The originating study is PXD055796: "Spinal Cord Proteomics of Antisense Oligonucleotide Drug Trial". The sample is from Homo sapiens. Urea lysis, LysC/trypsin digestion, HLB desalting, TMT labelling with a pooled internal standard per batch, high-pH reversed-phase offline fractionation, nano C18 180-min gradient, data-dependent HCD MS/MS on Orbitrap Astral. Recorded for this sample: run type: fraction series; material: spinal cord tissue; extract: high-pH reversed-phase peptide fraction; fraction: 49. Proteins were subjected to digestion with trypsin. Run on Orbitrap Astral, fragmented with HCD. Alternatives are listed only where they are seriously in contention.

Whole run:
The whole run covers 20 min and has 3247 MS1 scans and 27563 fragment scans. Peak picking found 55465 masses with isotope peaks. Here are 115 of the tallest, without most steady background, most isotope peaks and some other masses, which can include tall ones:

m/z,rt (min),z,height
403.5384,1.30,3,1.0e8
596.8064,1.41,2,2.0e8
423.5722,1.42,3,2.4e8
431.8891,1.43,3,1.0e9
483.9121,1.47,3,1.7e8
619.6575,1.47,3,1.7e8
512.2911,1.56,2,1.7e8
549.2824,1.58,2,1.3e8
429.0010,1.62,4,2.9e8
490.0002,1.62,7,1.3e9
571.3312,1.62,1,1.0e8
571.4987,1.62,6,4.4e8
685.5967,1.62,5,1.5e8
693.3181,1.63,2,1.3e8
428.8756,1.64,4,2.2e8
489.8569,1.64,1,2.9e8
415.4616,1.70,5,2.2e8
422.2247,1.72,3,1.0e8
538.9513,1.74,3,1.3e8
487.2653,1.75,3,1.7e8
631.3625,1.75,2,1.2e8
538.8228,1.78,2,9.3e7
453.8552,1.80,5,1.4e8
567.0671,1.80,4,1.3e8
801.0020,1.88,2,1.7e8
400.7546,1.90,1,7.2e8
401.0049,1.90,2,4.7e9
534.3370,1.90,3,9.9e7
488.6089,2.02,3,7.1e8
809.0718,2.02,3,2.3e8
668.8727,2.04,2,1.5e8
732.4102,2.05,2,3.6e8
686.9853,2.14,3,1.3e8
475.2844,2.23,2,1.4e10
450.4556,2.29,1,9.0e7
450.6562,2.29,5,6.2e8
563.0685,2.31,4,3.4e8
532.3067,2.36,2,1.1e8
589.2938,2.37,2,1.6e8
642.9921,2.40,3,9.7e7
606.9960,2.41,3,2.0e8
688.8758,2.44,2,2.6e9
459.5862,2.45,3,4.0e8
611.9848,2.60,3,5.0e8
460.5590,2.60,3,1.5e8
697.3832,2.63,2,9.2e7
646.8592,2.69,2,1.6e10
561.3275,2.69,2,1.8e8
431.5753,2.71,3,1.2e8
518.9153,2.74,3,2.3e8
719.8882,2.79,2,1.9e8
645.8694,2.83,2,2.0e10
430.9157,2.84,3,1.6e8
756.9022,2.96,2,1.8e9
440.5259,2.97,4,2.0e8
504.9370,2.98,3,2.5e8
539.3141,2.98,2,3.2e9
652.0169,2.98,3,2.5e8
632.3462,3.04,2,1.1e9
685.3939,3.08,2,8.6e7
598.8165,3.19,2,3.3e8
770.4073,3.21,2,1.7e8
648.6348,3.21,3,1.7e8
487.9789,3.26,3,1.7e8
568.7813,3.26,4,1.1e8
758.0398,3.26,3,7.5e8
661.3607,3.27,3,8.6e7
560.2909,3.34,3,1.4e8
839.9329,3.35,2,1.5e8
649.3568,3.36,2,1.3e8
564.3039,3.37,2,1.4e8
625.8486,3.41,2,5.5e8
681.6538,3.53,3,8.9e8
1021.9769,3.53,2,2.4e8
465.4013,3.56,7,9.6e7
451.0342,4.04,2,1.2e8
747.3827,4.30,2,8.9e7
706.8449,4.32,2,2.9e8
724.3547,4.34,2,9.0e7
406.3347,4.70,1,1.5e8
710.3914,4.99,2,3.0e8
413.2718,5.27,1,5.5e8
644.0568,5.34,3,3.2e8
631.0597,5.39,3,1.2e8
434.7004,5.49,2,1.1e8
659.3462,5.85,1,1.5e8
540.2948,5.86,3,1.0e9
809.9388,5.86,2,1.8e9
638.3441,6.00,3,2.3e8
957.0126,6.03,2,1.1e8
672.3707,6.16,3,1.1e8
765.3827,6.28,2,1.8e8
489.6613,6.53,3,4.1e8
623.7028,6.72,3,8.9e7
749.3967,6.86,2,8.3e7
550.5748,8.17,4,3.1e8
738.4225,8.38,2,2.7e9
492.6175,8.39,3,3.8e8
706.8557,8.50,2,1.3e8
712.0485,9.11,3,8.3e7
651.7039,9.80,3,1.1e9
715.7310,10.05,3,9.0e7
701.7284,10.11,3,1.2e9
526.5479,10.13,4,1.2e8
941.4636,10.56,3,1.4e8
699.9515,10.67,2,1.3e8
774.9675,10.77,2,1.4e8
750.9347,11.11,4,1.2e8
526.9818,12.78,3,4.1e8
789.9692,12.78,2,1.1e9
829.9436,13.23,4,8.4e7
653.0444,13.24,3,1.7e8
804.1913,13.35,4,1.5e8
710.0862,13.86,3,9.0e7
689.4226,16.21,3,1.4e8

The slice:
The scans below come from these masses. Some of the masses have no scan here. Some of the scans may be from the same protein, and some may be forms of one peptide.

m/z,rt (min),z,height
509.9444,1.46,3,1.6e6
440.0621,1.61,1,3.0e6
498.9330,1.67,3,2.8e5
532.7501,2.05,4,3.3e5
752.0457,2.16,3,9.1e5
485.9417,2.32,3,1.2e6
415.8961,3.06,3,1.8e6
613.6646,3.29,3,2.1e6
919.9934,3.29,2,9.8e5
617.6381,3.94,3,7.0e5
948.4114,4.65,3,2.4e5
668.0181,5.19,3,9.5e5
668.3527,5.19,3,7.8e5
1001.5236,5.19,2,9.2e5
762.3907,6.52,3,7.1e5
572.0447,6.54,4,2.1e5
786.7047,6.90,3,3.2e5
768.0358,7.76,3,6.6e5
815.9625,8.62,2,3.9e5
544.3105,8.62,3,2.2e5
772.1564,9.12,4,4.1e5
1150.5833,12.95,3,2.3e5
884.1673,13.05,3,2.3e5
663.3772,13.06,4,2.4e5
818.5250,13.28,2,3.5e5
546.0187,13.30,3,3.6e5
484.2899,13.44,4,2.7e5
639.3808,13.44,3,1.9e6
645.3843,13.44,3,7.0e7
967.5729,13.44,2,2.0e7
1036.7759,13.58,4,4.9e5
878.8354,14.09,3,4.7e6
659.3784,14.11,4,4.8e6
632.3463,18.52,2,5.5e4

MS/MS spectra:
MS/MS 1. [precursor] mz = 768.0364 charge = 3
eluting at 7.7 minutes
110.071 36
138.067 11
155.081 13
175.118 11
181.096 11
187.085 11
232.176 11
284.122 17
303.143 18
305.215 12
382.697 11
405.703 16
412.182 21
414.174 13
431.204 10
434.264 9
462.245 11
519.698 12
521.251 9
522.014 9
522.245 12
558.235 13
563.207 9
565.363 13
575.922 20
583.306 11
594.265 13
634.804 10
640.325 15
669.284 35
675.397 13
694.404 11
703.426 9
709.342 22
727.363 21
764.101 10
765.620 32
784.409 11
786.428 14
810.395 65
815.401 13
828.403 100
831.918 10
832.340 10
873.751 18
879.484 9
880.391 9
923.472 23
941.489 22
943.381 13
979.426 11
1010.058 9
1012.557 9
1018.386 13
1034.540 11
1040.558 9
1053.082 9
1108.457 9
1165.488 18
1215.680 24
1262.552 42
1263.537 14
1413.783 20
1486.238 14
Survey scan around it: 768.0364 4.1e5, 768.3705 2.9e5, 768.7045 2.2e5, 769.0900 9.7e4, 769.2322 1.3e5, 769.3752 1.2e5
Sequence: [+304.2071]-YDGSTIVPGEQGAEYQHF
Probability: 0.99
Alternatives: none close
From: Coactosin-like protein (COTL1, Q14019)
Peaks accounted for:
828.403 b5
810.395 b5-H2O
1262.552 y11
110.071 imm H
923.472 b6-H2O
941.489 b6
709.342 b4-H2O
727.363 b4
412.182 internal PGEQ
1165.488 y10
303.143 y2
284.122 internal PGE
640.325 b3
414.174 y3-NH3
594.265 y4
155.081 internal PG
305.215 intact tag
583.306 b2
979.426 y8
431.204 y3
1108.457 y9
1040.558 b7
1012.557 a7

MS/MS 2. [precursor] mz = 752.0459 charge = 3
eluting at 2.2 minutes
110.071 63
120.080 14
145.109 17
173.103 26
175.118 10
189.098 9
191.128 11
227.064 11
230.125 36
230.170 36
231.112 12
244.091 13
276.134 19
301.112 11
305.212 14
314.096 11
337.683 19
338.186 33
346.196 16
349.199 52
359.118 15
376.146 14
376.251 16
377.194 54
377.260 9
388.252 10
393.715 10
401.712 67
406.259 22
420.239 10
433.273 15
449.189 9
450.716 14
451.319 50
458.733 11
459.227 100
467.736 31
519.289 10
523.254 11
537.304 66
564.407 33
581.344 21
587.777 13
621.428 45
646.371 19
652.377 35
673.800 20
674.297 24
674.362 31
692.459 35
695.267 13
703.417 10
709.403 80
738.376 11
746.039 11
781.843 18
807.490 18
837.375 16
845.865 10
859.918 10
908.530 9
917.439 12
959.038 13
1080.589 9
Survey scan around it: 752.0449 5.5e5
Sequence: [+304.2071]-TMHQDQEGDTDAGLK[+304.2071]
Probability: 0.99
Alternatives: none close
From: Microtubule-associated protein tau (MAPT, P10636)
Peaks accounted for:
459.227 b5++
401.712 b4++
537.304 b2
110.071 imm H
451.319 y1
621.428 y3
692.459 y4
564.407 y2
674.362 b3
674.297 b9++ 13C
406.259 b1
673.800 b9++
646.371 a3
337.683 b3++
807.490 y5
781.843 b11++
450.716 b5-NH3++
305.212 intact tag
244.091 internal QD
587.777 b7++
917.439 b5
523.254 b6++
746.039 parent-H2O+++
519.289 b2-H2O
845.865 b13++
908.530 y6
1080.589 y8

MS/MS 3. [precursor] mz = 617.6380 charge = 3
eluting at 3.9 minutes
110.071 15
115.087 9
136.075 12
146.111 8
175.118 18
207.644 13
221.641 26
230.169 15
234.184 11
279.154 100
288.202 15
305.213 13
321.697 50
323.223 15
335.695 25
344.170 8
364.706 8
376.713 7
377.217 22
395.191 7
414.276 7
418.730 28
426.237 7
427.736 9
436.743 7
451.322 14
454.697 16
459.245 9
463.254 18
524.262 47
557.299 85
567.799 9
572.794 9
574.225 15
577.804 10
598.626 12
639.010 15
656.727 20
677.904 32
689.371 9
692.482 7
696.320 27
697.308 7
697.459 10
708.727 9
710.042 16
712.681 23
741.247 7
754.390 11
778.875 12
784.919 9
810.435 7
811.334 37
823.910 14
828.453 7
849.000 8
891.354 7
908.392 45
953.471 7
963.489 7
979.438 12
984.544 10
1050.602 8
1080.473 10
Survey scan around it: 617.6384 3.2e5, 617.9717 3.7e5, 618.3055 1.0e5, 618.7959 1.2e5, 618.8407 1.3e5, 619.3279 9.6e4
Sequence: [+304.2071]-HDITTAPDGDYWR
Probability: 0.99
Alternatives: none close
From: Carboxypeptidase Z (CPZ, Q66K79)
Peaks accounted for:
279.154 b2++
557.299 b2
524.262 y3
908.392 y7
811.334 y6
696.320 y5
221.641 b1++
335.695 b3++
377.217 b4-H2O++
175.118 y1
463.254 b6-H2O++
454.697 y7++
110.071 imm H
305.213 intact tag
136.075 imm Y
979.438 y8
1080.473 y9
427.736 b5-H2O++
344.170 y2-NH3
414.276 a1
436.743 b5++
891.354 y7-NH3

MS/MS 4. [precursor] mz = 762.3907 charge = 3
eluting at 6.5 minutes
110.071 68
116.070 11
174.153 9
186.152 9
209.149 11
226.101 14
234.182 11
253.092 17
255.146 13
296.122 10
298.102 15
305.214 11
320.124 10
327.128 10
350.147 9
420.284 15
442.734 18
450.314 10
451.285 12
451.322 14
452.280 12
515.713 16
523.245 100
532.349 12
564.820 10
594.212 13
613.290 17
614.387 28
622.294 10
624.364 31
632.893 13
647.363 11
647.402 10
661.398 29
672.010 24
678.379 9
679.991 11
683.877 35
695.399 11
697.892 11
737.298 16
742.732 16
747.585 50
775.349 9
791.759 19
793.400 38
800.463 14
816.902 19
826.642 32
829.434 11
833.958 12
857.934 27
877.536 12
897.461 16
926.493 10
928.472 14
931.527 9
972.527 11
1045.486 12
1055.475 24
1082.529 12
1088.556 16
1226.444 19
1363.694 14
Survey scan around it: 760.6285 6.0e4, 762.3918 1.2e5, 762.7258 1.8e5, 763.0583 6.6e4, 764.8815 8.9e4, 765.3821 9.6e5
Sequence: [+304.2071]-FPEDHDPTIEDAYK[+304.2071]
Probability: 0.99
Alternatives: none close
From: GTP-binding protein Rit1 (RIT1, Q92963)
Peaks accounted for:
523.245 b6++
110.071 imm H
793.400 b4
614.387 y2
613.290 b8-H2O++
800.463 y4
451.322 y1
594.212 internal PEDHD
1045.486 b6
452.280 b1
305.214 intact tag
622.294 b8++
678.379 b3

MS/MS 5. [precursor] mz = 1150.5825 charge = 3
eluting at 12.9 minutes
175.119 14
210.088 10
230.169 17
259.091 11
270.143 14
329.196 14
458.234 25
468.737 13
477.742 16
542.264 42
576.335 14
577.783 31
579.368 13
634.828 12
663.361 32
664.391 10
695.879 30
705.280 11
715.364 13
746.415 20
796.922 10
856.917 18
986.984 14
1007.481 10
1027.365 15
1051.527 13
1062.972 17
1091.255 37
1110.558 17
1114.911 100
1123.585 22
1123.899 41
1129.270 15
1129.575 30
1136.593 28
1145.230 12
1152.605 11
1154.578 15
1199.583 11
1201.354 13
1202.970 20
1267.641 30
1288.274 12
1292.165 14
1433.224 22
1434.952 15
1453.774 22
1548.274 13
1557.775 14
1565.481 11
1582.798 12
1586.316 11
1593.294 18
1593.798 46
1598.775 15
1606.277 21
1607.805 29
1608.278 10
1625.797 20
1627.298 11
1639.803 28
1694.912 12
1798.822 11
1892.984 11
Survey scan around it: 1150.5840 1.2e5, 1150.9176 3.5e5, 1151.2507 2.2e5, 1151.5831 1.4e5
Sequence: [+304.2071]-EAASYQEALARLEEEGQ[+0.9840]SLK[+304.2071]DEM[+15.9949]AR
Probability: 0.40
Alternatives: [+304.2071]-EAASYQEALARLEEEGQSLK[+304.2071]DEM[+15.9949]AR at M+1 (prob. 0.05)
A deamidated peptide is hard to tell from a heavier isotope of the unmodified one.
From: Glial fibrillary acidic protein (GFAP, P14136), if the peptide is right
Peaks accounted for, assuming the first:
1593.798 b23-H2O++
663.361 b4
1267.641 b9
458.234 y4-CH4SO
1154.578 b8
576.335 b3
175.119 y1

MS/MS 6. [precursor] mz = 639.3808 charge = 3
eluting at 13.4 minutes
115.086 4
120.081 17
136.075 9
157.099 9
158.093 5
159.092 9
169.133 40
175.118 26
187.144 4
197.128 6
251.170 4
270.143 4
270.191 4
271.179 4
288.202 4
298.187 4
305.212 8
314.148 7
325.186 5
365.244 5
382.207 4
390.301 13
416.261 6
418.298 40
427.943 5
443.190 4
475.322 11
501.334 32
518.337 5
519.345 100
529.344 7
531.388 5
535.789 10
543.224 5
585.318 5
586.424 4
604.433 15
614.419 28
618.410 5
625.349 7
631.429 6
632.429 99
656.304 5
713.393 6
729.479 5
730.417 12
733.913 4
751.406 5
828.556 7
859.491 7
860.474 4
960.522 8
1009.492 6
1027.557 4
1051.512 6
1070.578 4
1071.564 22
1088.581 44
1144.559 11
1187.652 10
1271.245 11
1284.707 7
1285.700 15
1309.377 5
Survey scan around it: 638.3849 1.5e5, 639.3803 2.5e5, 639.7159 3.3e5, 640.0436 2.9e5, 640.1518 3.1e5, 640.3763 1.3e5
Sequence: [+304.2071]-ITIPVQT[-18.0106]FSNLQIR
Probability: 0.80
Alternatives: none close
From: Glial fibrillary acidic protein (GFAP, P14136), if the peptide is right
Peaks accounted for:
519.345 b2
632.429 b3
1088.581 y9
418.298 b1
169.133 internal PV-CO
501.334 b2-H2O
614.419 b3-H2O
175.118 y1
1071.564 y9-NH3
120.081 imm F
604.433 a3
390.301 a1
730.417 y6
535.789 y9-H2O++
1187.652 y10
960.522 y8
305.212 intact tag
529.344 y4
828.556 b5
1284.707 y11
713.393 y6-NH3
197.128 internal PV
416.261 y3
158.093 y1-NH3
729.479 b4
585.318 y10-H2O++
325.186 internal PVQ
288.202 y2
1070.578 y9-H2O
271.179 y2-NH3
270.191 y2-H2O

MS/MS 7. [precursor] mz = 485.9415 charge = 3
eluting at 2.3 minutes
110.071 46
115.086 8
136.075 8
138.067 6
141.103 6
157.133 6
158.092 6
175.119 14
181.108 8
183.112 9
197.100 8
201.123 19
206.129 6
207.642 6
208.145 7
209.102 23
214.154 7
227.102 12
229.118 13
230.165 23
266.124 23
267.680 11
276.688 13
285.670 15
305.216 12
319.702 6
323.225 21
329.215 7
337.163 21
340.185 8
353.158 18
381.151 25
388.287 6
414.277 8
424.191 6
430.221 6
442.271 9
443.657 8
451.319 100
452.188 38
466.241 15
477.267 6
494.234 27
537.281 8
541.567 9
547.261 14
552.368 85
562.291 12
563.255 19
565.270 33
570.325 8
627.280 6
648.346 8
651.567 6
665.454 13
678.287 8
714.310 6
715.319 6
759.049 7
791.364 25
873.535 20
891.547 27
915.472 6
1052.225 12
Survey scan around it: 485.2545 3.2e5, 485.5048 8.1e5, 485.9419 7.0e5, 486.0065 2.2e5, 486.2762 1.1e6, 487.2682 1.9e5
Sequence: LDGAHAPELTK[+304.2071]
Probability: 0.99
Alternatives: none close
From: Glutaredoxin-3 (GLRX3, O76003)
Peaks accounted for:
451.319 y1
552.368 y2
110.071 imm H
565.270 b6
891.547 y5
494.234 b5
381.151 internal DGAH
791.364 b8
209.102 internal AH
266.124 internal GAH
337.163 internal GAHA
873.535 y5-H2O
201.123 a2
466.241 a5
547.261 b6-H2O
229.118 b2
276.688 y2++
665.454 y3
305.216 intact tag
227.102 internal PE
267.680 y2-H2O++
181.108 internal AH-CO
340.185 internal PEL

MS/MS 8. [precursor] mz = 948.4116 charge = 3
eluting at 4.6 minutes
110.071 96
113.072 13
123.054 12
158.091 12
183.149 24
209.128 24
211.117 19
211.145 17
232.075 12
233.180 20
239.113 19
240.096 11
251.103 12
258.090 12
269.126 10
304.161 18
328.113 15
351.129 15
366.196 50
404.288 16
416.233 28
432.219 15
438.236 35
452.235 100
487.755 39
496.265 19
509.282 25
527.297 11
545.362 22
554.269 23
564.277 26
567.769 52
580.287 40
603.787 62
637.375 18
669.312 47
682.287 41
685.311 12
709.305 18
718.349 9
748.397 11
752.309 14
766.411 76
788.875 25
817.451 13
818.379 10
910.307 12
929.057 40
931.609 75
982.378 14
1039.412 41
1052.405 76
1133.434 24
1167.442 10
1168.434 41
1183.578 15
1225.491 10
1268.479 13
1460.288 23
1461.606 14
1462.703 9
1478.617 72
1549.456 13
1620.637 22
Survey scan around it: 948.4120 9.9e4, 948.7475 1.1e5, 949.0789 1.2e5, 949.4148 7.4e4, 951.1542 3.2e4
Sequence: [+304.2071]-C[+57.0215]LSTHAC[+57.0215]AC[+57.0215]PLTDAEC[+57.0215]VEC[+57.0215]ER
Probability: 0.99
Alternatives: none close
From: Zinc finger protein 330 (ZNF330, Q9Y3S2)
Peaks accounted for:
452.235 b5++
110.071 imm H
1052.405 y8
766.411 b4
1478.617 y12
567.769 b7++
682.287 y11-H2O++
1039.412 y17++
487.755 b6++
183.149 internal PL-CO
1133.434 y19++
1620.637 y13-H2O
239.113 internal TH
211.117 internal TH-CO
637.375 a3
304.161 y2
211.145 internal PL
1461.606 y12-NH3
1268.479 y10
258.090 internal C[+57.0215]P
232.075 internal AC[+57.0215]
158.091 y1-NH3
748.397 b4-H2O
1167.442 y9

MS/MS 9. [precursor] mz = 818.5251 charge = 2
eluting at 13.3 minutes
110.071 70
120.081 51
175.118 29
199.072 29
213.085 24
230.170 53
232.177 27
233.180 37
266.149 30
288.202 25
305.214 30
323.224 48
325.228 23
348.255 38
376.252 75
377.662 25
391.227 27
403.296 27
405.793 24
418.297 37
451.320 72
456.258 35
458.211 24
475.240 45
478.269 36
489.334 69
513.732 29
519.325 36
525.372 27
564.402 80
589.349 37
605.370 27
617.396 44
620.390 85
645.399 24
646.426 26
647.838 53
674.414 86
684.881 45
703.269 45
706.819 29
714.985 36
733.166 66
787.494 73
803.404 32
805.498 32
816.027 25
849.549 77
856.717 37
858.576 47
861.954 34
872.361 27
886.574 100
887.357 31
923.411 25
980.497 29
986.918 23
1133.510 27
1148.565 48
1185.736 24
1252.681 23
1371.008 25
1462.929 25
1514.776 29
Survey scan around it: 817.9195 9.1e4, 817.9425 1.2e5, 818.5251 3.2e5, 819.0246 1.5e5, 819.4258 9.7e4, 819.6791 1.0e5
Sequence: [+304.2071]-ALQGLVWLK[+304.2071]
Probability: 0.99
Alternatives: none close
From: RUN and FYVE domain-containing protein 2 (RUFY2, Q8WXA3)
Peaks accounted for:
886.574 b6
674.414 b4
564.402 y2
849.549 y4
376.252 b1
787.494 b5
451.320 y1
489.334 b2
858.576 a6
617.396 b3
348.255 a1
456.258 internal GLVW
305.214 intact tag
1185.736 b8

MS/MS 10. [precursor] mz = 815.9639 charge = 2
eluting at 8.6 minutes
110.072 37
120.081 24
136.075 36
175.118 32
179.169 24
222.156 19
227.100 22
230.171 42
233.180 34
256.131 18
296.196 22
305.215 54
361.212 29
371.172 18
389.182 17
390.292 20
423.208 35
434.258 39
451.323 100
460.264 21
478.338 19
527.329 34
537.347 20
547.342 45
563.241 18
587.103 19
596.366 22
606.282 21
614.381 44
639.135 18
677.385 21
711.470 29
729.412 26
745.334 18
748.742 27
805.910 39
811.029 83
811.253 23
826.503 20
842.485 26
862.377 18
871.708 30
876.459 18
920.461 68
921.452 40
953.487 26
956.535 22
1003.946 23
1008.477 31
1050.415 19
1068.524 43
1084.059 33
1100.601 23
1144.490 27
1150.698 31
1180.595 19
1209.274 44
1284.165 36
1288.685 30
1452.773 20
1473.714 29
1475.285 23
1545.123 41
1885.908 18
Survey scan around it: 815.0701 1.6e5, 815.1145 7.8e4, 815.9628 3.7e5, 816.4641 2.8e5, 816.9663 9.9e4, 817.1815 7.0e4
Sequence: [+304.2071]-ELEEDFIK[+304.2071]
Probability: 0.99
Alternatives: none close
From: Coactosin-like protein (COTL1, Q14019)
Peaks accounted for:
451.323 y1
920.461 b5
305.215 intact tag
547.342 b2
434.258 b1
711.470 y3
120.081 imm F
826.503 y4
1180.595 b7

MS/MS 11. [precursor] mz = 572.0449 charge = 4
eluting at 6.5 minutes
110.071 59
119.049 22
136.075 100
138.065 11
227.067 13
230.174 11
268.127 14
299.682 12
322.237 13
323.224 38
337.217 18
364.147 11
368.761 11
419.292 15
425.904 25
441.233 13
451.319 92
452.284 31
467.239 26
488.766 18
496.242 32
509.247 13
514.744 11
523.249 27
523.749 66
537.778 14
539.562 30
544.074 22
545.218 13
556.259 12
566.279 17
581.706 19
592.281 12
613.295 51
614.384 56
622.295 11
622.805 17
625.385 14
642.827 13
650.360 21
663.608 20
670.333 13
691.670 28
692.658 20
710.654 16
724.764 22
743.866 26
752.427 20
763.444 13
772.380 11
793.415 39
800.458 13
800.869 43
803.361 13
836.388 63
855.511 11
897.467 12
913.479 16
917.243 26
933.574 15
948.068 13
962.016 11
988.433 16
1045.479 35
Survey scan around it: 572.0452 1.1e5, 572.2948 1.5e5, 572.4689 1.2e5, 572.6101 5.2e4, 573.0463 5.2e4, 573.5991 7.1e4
The same neutral mass as scan 4, in a different charge state and at about the same time. Shared peaks include that scan's b1, b4, b6, b6++, b8++, y1, y2 and y4.
Sequence: [+304.2071]-FPEDHDPTIEDAYK[+304.2071]
Probability: 0.99
Alternatives: none close
From: GTP-binding protein Rit1 (RIT1, Q92963)
Peaks accounted for:
136.075 imm Y
451.319 y1
836.388 b12++
110.071 imm H
614.384 y2
613.295 b8-H2O++
800.869 b11++
793.415 b4
1045.479 b6
452.284 b1
523.249 b6++
441.233 internal PTIE
800.458 y4
556.259 internal PTIED
622.295 b8++

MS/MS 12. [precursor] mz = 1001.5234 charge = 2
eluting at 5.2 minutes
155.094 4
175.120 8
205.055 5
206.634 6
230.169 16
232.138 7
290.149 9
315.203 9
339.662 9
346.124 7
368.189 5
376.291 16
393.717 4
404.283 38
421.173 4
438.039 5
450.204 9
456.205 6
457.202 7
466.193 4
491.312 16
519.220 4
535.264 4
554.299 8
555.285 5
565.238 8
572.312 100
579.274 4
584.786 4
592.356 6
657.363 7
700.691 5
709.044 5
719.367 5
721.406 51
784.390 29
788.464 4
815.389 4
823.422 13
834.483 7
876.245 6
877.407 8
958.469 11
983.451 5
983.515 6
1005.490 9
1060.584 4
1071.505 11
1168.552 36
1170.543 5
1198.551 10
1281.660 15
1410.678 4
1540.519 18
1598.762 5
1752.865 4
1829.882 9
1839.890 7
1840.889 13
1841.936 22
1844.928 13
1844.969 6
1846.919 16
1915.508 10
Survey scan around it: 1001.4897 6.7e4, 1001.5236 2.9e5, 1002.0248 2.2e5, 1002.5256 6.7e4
Sequence: [+304.2071]-VSTEIPASEPDGPSVGR
Probability: 0.99
Alternatives: none close
From: Microtubule-associated protein tau (MAPT, P10636)
Peaks accounted for:
572.312 y6
721.406 b4
404.283 b1
1168.552 y12
784.390 y8
491.312 b2
376.291 a1
1281.660 y13
1071.505 y11
175.120 y1
554.299 y6-H2O
232.138 y2
834.483 b5
592.356 b3
1598.762 y16
983.451 y10-NH3
555.285 y6-NH3
584.786 y12++
1752.865 b15-H2O
1410.678 y14

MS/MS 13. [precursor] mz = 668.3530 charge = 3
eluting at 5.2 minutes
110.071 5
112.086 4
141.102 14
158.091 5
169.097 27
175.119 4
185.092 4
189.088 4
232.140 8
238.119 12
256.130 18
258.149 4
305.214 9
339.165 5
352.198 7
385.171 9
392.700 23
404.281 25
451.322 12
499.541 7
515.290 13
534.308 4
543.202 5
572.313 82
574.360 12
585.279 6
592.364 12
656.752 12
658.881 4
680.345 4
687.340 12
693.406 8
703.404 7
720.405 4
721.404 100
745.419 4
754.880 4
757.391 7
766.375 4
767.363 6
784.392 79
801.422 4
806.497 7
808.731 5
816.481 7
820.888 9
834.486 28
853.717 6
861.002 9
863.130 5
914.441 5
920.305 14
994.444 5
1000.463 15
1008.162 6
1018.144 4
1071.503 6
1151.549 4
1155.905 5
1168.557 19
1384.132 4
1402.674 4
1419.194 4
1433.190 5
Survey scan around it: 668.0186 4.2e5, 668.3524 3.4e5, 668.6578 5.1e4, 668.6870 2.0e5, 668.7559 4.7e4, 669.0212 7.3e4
Sequence: [+304.2071]-VSTEIPASEPDGPSVGR at M+1
Probability: 0.99
Alternatives: none close
From: Microtubule-associated protein tau (MAPT, P10636)
Peaks accounted for:
721.404 b4
572.313 y6
784.392 y8
834.486 b5
169.097 internal PA
404.281 b1
392.700 y8++
1168.557 y12
256.130 internal PAS
1000.463 y10
141.102 internal PA-CO
515.290 y5
592.364 b3
238.119 internal PAS-H2O
687.340 y7
385.171 internal PASE
305.214 intact tag
232.140 y2
693.406 a4
806.497 a5
816.481 b5-H2O
767.363 y8-NH3
1071.503 y11
158.091 y1-NH3
185.092 internal PS
258.149 y5++
189.088 internal ST
175.119 y1
766.375 y8-H2O
112.086 imm R-NH3

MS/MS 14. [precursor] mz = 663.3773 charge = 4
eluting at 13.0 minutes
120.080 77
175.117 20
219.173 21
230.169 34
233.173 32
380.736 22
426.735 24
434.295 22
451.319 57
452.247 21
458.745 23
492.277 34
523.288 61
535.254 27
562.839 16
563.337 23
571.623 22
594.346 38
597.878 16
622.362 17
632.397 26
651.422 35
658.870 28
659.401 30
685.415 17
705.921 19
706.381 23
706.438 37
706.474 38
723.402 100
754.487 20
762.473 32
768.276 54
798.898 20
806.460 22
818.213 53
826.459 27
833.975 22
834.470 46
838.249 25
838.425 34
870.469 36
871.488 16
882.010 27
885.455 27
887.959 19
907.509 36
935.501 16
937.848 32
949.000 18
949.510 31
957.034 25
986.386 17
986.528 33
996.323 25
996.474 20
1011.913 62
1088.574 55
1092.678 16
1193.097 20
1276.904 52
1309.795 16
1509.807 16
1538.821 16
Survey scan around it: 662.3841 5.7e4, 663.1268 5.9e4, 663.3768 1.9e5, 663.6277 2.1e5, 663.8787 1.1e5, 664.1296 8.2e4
Sequence: [+304.2071]-M[+15.9949]AVTFIGNSTAIQELFK[+304.2071]R
Probability: 0.99
Alternatives: none close
From: Tubulin beta chain (TUBB, P07437)
Peaks accounted for:
723.402 b4
120.080 imm F
523.288 b2
834.470 y12++
594.346 y13+++
870.469 b5
659.401 b4-CH4SO
658.870 parent-H2O++++
882.010 y13-H2O++
434.295 y4++
452.247 b1
175.117 y1
754.487 y3
622.362 b3
1509.807 b12-NH3
562.839 y6++

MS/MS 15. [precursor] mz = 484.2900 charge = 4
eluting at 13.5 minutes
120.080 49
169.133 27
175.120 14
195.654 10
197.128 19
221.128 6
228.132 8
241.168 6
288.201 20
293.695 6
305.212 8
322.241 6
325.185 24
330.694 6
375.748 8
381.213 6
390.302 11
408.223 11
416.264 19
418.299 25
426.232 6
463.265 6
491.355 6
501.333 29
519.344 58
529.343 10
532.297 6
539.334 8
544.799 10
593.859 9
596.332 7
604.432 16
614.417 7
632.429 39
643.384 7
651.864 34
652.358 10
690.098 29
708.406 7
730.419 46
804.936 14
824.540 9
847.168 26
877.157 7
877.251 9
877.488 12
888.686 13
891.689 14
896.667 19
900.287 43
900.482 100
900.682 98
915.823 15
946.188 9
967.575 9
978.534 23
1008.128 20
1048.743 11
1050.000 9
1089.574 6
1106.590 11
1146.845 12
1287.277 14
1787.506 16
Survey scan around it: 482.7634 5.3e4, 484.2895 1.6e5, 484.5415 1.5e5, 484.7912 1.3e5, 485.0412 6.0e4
Sequence: [+304.2071]-ITIPVQTFSNLQIR
Probability: 0.99
Alternatives: none close
From: Glial fibrillary acidic protein (GFAP, P14136)
Peaks accounted for:
519.344 b2
120.080 imm F
730.419 y6
632.429 b3
651.864 y11++
501.333 b2-H2O
418.299 b1
325.185 internal PVQ
978.534 y8
288.201 y2
416.264 y3
604.432 a3
175.120 y1
877.488 y7
1106.590 y9
390.302 a1
544.799 y9-H2O++
529.343 y4
967.575 parent++
305.212 intact tag
708.406 y12++
643.384 y5
614.417 b3-H2O
1089.574 y9-NH3
491.355 a2
426.232 internal PVQT

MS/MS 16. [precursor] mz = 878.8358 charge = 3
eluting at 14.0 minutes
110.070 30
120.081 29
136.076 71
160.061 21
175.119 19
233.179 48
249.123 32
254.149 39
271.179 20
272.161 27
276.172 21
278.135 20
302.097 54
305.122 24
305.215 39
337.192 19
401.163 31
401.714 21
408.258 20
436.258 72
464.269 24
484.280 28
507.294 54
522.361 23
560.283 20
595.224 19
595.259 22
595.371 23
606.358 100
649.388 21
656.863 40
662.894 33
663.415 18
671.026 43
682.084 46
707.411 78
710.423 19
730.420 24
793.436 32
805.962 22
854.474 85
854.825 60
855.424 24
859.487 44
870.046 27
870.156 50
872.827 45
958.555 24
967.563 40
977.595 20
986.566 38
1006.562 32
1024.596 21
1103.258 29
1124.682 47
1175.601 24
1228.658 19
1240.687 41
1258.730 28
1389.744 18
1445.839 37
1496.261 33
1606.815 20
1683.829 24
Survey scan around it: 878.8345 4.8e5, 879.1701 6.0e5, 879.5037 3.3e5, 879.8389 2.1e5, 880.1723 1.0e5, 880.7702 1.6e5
Relative to scan 14, this peptide measures about 15.99 Da lighter. The peaks in common include that scan's y1. Moved by the same mass: that scan's b1 to 436.258, b2 to 507.294, b3 to 606.358, b4 to 707.411, b5 to 854.474.
Sequence: [+304.2071]-MAVTFIGNSTAIQELFK[+304.2071]R
Probability: 0.99
Alternatives: none close
From: Tubulin beta chain (TUBB, P07437)
Peaks accounted for:
606.358 b3
854.474 b5
707.411 b4
436.258 b1
507.294 b2
1124.682 y6
872.827 parent-H2O+++
967.563 b6
254.149 internal AVT-H2O
305.215 intact tag
1006.562 b7-H2O
120.081 imm F
484.280 internal IQEL
272.161 internal AVT
805.962 y11++
1024.596 b7
408.258 a1
175.119 y1

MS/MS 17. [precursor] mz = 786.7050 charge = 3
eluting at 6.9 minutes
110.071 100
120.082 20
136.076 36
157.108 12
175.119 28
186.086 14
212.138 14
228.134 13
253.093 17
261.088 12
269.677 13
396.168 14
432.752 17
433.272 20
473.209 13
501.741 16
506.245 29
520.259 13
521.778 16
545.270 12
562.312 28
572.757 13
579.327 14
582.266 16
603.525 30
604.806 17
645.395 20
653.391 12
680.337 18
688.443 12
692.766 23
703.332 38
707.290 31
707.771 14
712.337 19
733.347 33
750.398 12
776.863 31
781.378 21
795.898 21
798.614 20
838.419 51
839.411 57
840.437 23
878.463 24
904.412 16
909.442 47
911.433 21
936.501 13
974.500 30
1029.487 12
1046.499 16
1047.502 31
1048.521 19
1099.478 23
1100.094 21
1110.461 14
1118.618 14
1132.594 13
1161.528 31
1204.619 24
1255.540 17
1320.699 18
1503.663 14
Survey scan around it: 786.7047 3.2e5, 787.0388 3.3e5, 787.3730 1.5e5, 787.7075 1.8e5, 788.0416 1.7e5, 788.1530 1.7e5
Sequence: [+304.2071]-QEFEVMEDHAGTYGLGDR
Probability: 0.99
Alternatives: none close
From: Microtubule-associated protein tau (MAPT, P10636)
Peaks accounted for:
110.071 imm H
838.419 b4
909.442 y9
136.076 imm Y
1161.528 y11
175.119 y1
562.312 b2
781.378 y7
433.272 b1
120.082 imm F
680.337 y6
1046.499 y10
1503.663 b10-NH3
228.134 internal GLG
572.757 y11-NH3++
157.108 y1-H2O
1029.487 y10-NH3

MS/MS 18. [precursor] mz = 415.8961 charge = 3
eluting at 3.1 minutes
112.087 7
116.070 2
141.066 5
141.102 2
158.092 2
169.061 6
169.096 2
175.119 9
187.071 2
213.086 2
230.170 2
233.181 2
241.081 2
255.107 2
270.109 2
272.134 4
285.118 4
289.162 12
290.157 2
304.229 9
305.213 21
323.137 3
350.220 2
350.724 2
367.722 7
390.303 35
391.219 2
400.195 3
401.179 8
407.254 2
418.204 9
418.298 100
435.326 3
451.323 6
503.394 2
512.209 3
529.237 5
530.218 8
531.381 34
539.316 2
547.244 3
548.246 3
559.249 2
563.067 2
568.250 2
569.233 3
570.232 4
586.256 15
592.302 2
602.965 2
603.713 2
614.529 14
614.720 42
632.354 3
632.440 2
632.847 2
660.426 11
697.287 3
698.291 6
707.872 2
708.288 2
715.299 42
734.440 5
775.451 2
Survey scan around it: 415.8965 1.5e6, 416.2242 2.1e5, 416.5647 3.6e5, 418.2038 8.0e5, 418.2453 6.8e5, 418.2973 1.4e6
Sequence: [+304.2071]-LLEGE[-18.0106]ENR
Probability: 0.75
Alternatives: none close
From: Glial fibrillary acidic protein (GFAP, P14136), if the peptide is right
Peaks accounted for:
418.298 b1
715.299 y6
390.303 a1
531.381 b2
305.213 intact tag
586.256 y5
289.162 y2
660.426 b3
175.119 y1
418.204 y3
401.179 y3-NH3
112.087 imm R-NH3
169.061 internal GE[-18.0106]
141.066 internal GE[-18.0106]-CO
529.237 y4
285.118 y5-NH3++
272.134 y2-NH3
400.195 y3-H2O
569.233 y5-NH3
512.209 y4-NH3
697.287 y6-H2O
241.081 internal E[-18.0106]E
158.092 y1-NH3
213.086 internal E[-18.0106]E-CO
187.071 internal EG
568.250 y5-H2O

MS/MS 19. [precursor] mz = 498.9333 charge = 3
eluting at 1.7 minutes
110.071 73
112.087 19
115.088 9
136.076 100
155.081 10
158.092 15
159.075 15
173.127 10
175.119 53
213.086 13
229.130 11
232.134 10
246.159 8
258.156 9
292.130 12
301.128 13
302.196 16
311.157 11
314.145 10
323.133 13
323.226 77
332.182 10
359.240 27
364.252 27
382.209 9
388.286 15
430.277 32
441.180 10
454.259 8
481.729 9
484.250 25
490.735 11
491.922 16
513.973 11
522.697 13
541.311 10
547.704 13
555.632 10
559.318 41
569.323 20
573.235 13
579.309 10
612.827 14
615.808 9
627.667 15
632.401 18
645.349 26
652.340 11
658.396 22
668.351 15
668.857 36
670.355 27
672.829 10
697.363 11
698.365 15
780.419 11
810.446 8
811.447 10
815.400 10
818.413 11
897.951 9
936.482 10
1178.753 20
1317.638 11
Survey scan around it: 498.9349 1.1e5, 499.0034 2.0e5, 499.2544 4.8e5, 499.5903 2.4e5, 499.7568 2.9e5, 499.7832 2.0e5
Sequence: [+304.2071]-EAAS[-18.0106]YQEALAR
Probability: 0.55
Alternatives: [+304.2071]-E[-18.0106]AASYQEALAR (prob. 0.20)
The fragments leave the site open.
From: Glial fibrillary acidic protein (GFAP, P14136), if the peptide is right
Peaks accounted for, assuming the first:
136.076 imm Y
175.119 y1
559.318 y5
430.277 y4
670.355 y6-NH3
359.240 y3
645.349 b4
112.087 imm R-NH3
158.092 y1-NH3
229.130 y2-NH3
936.482 b6
541.311 y5-H2O
246.159 y2

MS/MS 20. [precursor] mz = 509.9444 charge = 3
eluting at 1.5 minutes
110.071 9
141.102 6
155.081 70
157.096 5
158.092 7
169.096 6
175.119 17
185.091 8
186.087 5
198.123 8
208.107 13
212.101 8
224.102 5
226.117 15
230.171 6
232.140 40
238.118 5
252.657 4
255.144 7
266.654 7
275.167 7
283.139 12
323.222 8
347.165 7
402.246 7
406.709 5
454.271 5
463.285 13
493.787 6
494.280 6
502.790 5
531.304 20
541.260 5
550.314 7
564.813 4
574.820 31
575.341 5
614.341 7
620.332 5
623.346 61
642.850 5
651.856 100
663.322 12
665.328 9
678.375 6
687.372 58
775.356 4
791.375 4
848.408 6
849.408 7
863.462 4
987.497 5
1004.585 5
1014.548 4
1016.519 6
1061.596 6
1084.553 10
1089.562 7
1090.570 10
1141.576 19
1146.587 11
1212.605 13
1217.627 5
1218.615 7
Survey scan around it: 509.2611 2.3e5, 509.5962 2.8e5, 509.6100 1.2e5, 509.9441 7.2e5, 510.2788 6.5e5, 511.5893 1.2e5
Sequence: GPAGPSGPAGK[+304.2071]DGR
Probability: 0.99
Alternatives: none close
From: Collagen alpha-2(I) chain (COL1A2, P08123)
Peaks accounted for:
651.856 y11++
155.081 b2
623.346 y10++
687.372 y12++
232.140 y2
574.820 y9++
531.304 y8++
175.119 y1
226.117 b3
208.107 b3-H2O
283.139 b4
185.091 internal PS
198.123 a3
614.341 y10-H2O++
255.144 a4
347.165 y3
158.092 y1-NH3
141.102 internal PA-CO
169.096 internal PA
678.375 y12-H2O++
494.280 y7-NH3++
493.787 y7-H2O++
1061.596 y8
454.271 y6++
157.096 internal PS-CO
1004.585 y7
502.790 y7++
642.850 y11-H2O++

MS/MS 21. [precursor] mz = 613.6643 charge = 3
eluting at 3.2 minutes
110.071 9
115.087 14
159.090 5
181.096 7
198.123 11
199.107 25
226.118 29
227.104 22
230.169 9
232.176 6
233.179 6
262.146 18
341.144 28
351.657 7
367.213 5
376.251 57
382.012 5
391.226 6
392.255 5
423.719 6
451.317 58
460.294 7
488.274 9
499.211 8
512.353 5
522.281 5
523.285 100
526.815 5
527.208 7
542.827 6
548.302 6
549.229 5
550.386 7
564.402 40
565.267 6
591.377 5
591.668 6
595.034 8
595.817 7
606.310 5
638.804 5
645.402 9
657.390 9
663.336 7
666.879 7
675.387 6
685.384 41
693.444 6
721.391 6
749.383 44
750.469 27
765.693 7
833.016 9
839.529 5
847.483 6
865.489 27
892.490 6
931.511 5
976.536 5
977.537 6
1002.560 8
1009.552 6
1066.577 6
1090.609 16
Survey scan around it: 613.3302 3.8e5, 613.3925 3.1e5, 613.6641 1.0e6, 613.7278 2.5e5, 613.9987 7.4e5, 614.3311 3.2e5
Sequence: [+304.2071]-AM[+15.9949]PEPQDGELK[+304.2071]
Probability: 0.99
Alternatives: none close
From: Synaptic vesicle membrane protein VAT-1 homolog-like (VAT1L, Q9HCJ6)
Peaks accounted for:
523.285 b2
451.317 y1
376.251 b1
749.383 b4
685.384 b4-CH4SO
564.402 y2
226.118 internal PQ
341.144 internal PQD
865.489 y5
750.469 y4
199.107 internal PE-CO
227.104 internal PE
1090.609 y7
198.123 internal PQ-CO
488.274 y6-H2O++
527.208 internal PQDGE
693.444 y3
847.483 y5-H2O
977.537 y6-NH3 13C
976.536 y6-NH3

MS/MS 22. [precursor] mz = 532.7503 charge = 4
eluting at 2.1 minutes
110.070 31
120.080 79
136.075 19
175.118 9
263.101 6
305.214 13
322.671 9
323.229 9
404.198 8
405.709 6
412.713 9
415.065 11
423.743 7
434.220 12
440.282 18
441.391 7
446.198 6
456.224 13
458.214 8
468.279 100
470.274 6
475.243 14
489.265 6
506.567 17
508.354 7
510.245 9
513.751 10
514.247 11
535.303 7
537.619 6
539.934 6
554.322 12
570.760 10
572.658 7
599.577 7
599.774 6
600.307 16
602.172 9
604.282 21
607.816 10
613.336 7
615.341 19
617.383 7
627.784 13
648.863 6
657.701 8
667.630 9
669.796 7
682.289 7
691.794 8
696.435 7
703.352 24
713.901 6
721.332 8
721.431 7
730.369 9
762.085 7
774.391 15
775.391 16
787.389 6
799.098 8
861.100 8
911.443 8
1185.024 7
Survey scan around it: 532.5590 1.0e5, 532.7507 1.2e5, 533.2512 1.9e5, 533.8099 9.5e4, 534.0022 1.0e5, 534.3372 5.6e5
Sequence: [+304.2071]-YFDGSGGN[+0.9840]NHAVEHYR
Probability: 0.50
Alternatives: [+304.2071]-YFDGSGGNN[+0.9840]HAVEHYR (prob. 0.50)
The fragments leave the site open.
From: Ubiquitin carboxyl-terminal hydrolase 5 (USP5, P45974)
Peaks accounted for, assuming the first:
468.279 b1
120.080 imm F
110.070 imm H
703.352 y5
604.282 y4
615.341 b2
136.075 imm Y
440.282 a1
774.391 y6
475.243 y3
456.224 y7++
305.214 intact tag
627.784 y11++
570.760 y9++
175.118 y1
730.369 b3
911.443 y7
458.214 y3-NH3
787.389 b4
263.101 internal FD

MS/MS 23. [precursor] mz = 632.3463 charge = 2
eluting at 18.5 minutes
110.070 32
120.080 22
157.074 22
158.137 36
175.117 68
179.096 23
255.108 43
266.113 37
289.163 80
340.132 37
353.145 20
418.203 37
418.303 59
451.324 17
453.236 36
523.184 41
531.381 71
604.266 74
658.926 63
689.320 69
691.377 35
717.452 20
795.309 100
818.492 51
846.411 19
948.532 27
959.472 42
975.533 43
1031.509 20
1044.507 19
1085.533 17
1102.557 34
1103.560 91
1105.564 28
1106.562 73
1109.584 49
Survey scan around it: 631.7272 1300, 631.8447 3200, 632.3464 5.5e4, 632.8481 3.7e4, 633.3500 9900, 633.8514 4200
Sequence: [+304.2071]-LLEGEENR
Probability: 0.99
Alternatives: none close
From: Glial fibrillary acidic protein (GFAP, P14136)
Peaks accounted for:
289.163 y2
604.266 y5
531.381 b2
175.117 y1
418.303 b1
975.533 b6
418.203 y3
717.452 b4
846.411 y7

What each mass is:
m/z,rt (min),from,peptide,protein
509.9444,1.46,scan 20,GPAGPSGPAGK[+304.2071]DGR,COL1A2
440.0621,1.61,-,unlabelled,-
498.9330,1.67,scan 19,[+304.2071]-EAAS[-18.0106]YQEALAR (uncertain),"GFAP, if the peptide is right"
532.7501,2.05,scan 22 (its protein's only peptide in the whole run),[+304.2071]-YFDGSGGN[+0.9840]NHAVEHYR (site uncertain),USP5 (rests on one peptide)
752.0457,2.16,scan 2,[+304.2071]-TMHQDQEGDTDAGLK[+304.2071],MAPT
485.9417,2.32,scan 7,LDGAHAPELTK[+304.2071],GLRX3
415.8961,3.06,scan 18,[+304.2071]-LLEGE[-18.0106]ENR (uncertain),"GFAP, if the peptide is right"
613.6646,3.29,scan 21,[+304.2071]-AM[+15.9949]PEPQDGELK[+304.2071],VAT1L
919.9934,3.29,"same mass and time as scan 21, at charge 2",[+304.2071]-AM[+15.9949]PEPQDGELK[+304.2071],VAT1L
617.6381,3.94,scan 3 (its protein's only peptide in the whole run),[+304.2071]-HDITTAPDGDYWR,CPZ (rests on one peptide)
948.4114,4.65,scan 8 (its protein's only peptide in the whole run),[+304.2071]-C[+57.0215]LSTHAC[+57.0215]AC[+57.0215]PLTDAEC[+57.0215]VEC[+57.0215]ER,ZNF330 (rests on one peptide)
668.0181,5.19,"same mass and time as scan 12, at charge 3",[+304.2071]-VSTEIPASEPDGPSVGR,MAPT
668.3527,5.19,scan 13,[+304.2071]-VSTEIPASEPDGPSVGR at M+1,MAPT
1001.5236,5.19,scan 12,[+304.2071]-VSTEIPASEPDGPSVGR,MAPT
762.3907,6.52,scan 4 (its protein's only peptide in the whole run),[+304.2071]-FPEDHDPTIEDAYK[+304.2071],RIT1 (rests on one peptide)
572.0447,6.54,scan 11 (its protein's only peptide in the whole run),[+304.2071]-FPEDHDPTIEDAYK[+304.2071],RIT1 (rests on one peptide)
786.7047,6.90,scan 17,[+304.2071]-QEFEVMEDHAGTYGLGDR,MAPT
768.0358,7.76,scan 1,[+304.2071]-YDGSTIVPGEQGAEYQHF,COTL1
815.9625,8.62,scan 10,[+304.2071]-ELEEDFIK[+304.2071],COTL1
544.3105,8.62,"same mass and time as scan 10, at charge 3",[+304.2071]-ELEEDFIK[+304.2071],COTL1
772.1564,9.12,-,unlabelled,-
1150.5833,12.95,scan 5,[+304.2071]-EAASYQEALARLEEEGQ[+0.9840]SLK[+304.2071]DEM[+15.9949]AR (only a guess),"GFAP, if the peptide is right"
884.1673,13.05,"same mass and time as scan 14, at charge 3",[+304.2071]-M[+15.9949]AVTFIGNSTAIQELFK[+304.2071]R,TUBB
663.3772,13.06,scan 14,[+304.2071]-M[+15.9949]AVTFIGNSTAIQELFK[+304.2071]R,TUBB
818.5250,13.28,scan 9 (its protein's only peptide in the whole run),[+304.2071]-ALQGLVWLK[+304.2071],RUFY2 (rests on one peptide)
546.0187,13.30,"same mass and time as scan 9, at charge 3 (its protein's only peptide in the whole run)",[+304.2071]-ALQGLVWLK[+304.2071],RUFY2 (rests on one peptide)
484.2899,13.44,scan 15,[+304.2071]-ITIPVQTFSNLQIR,GFAP
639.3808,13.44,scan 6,[+304.2071]-ITIPVQT[-18.0106]FSNLQIR (uncertain),"GFAP, if the peptide is right"
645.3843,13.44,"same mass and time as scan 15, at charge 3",[+304.2071]-ITIPVQTFSNLQIR,GFAP
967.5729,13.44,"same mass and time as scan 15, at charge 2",[+304.2071]-ITIPVQTFSNLQIR,GFAP
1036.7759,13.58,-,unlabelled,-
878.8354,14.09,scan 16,[+304.2071]-MAVTFIGNSTAIQELFK[+304.2071]R,TUBB
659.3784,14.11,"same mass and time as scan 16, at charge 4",[+304.2071]-MAVTFIGNSTAIQELFK[+304.2071]R,TUBB
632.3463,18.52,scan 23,[+304.2071]-LLEGEENR,GFAP

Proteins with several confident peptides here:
- Scans 1 and 10: 2 peptides of Coactosin-like protein (COTL1, Q14019). These scans cover residues 31-48 and 119-126 of its 142 residues.
- Scans 2, 12, 13 and 17: 3 peptides of Microtubule-associated protein tau (MAPT, P10636). These scans cover residues 6-23, 30-44 and 275-291 of its 758 residues.
- Scans 15 and 23: 2 peptides of Glial fibrillary acidic protein (GFAP, P14136). These scans cover residues 369-390 of its 432 residues. Scans 5, 6, 18 and 19 may belong here too.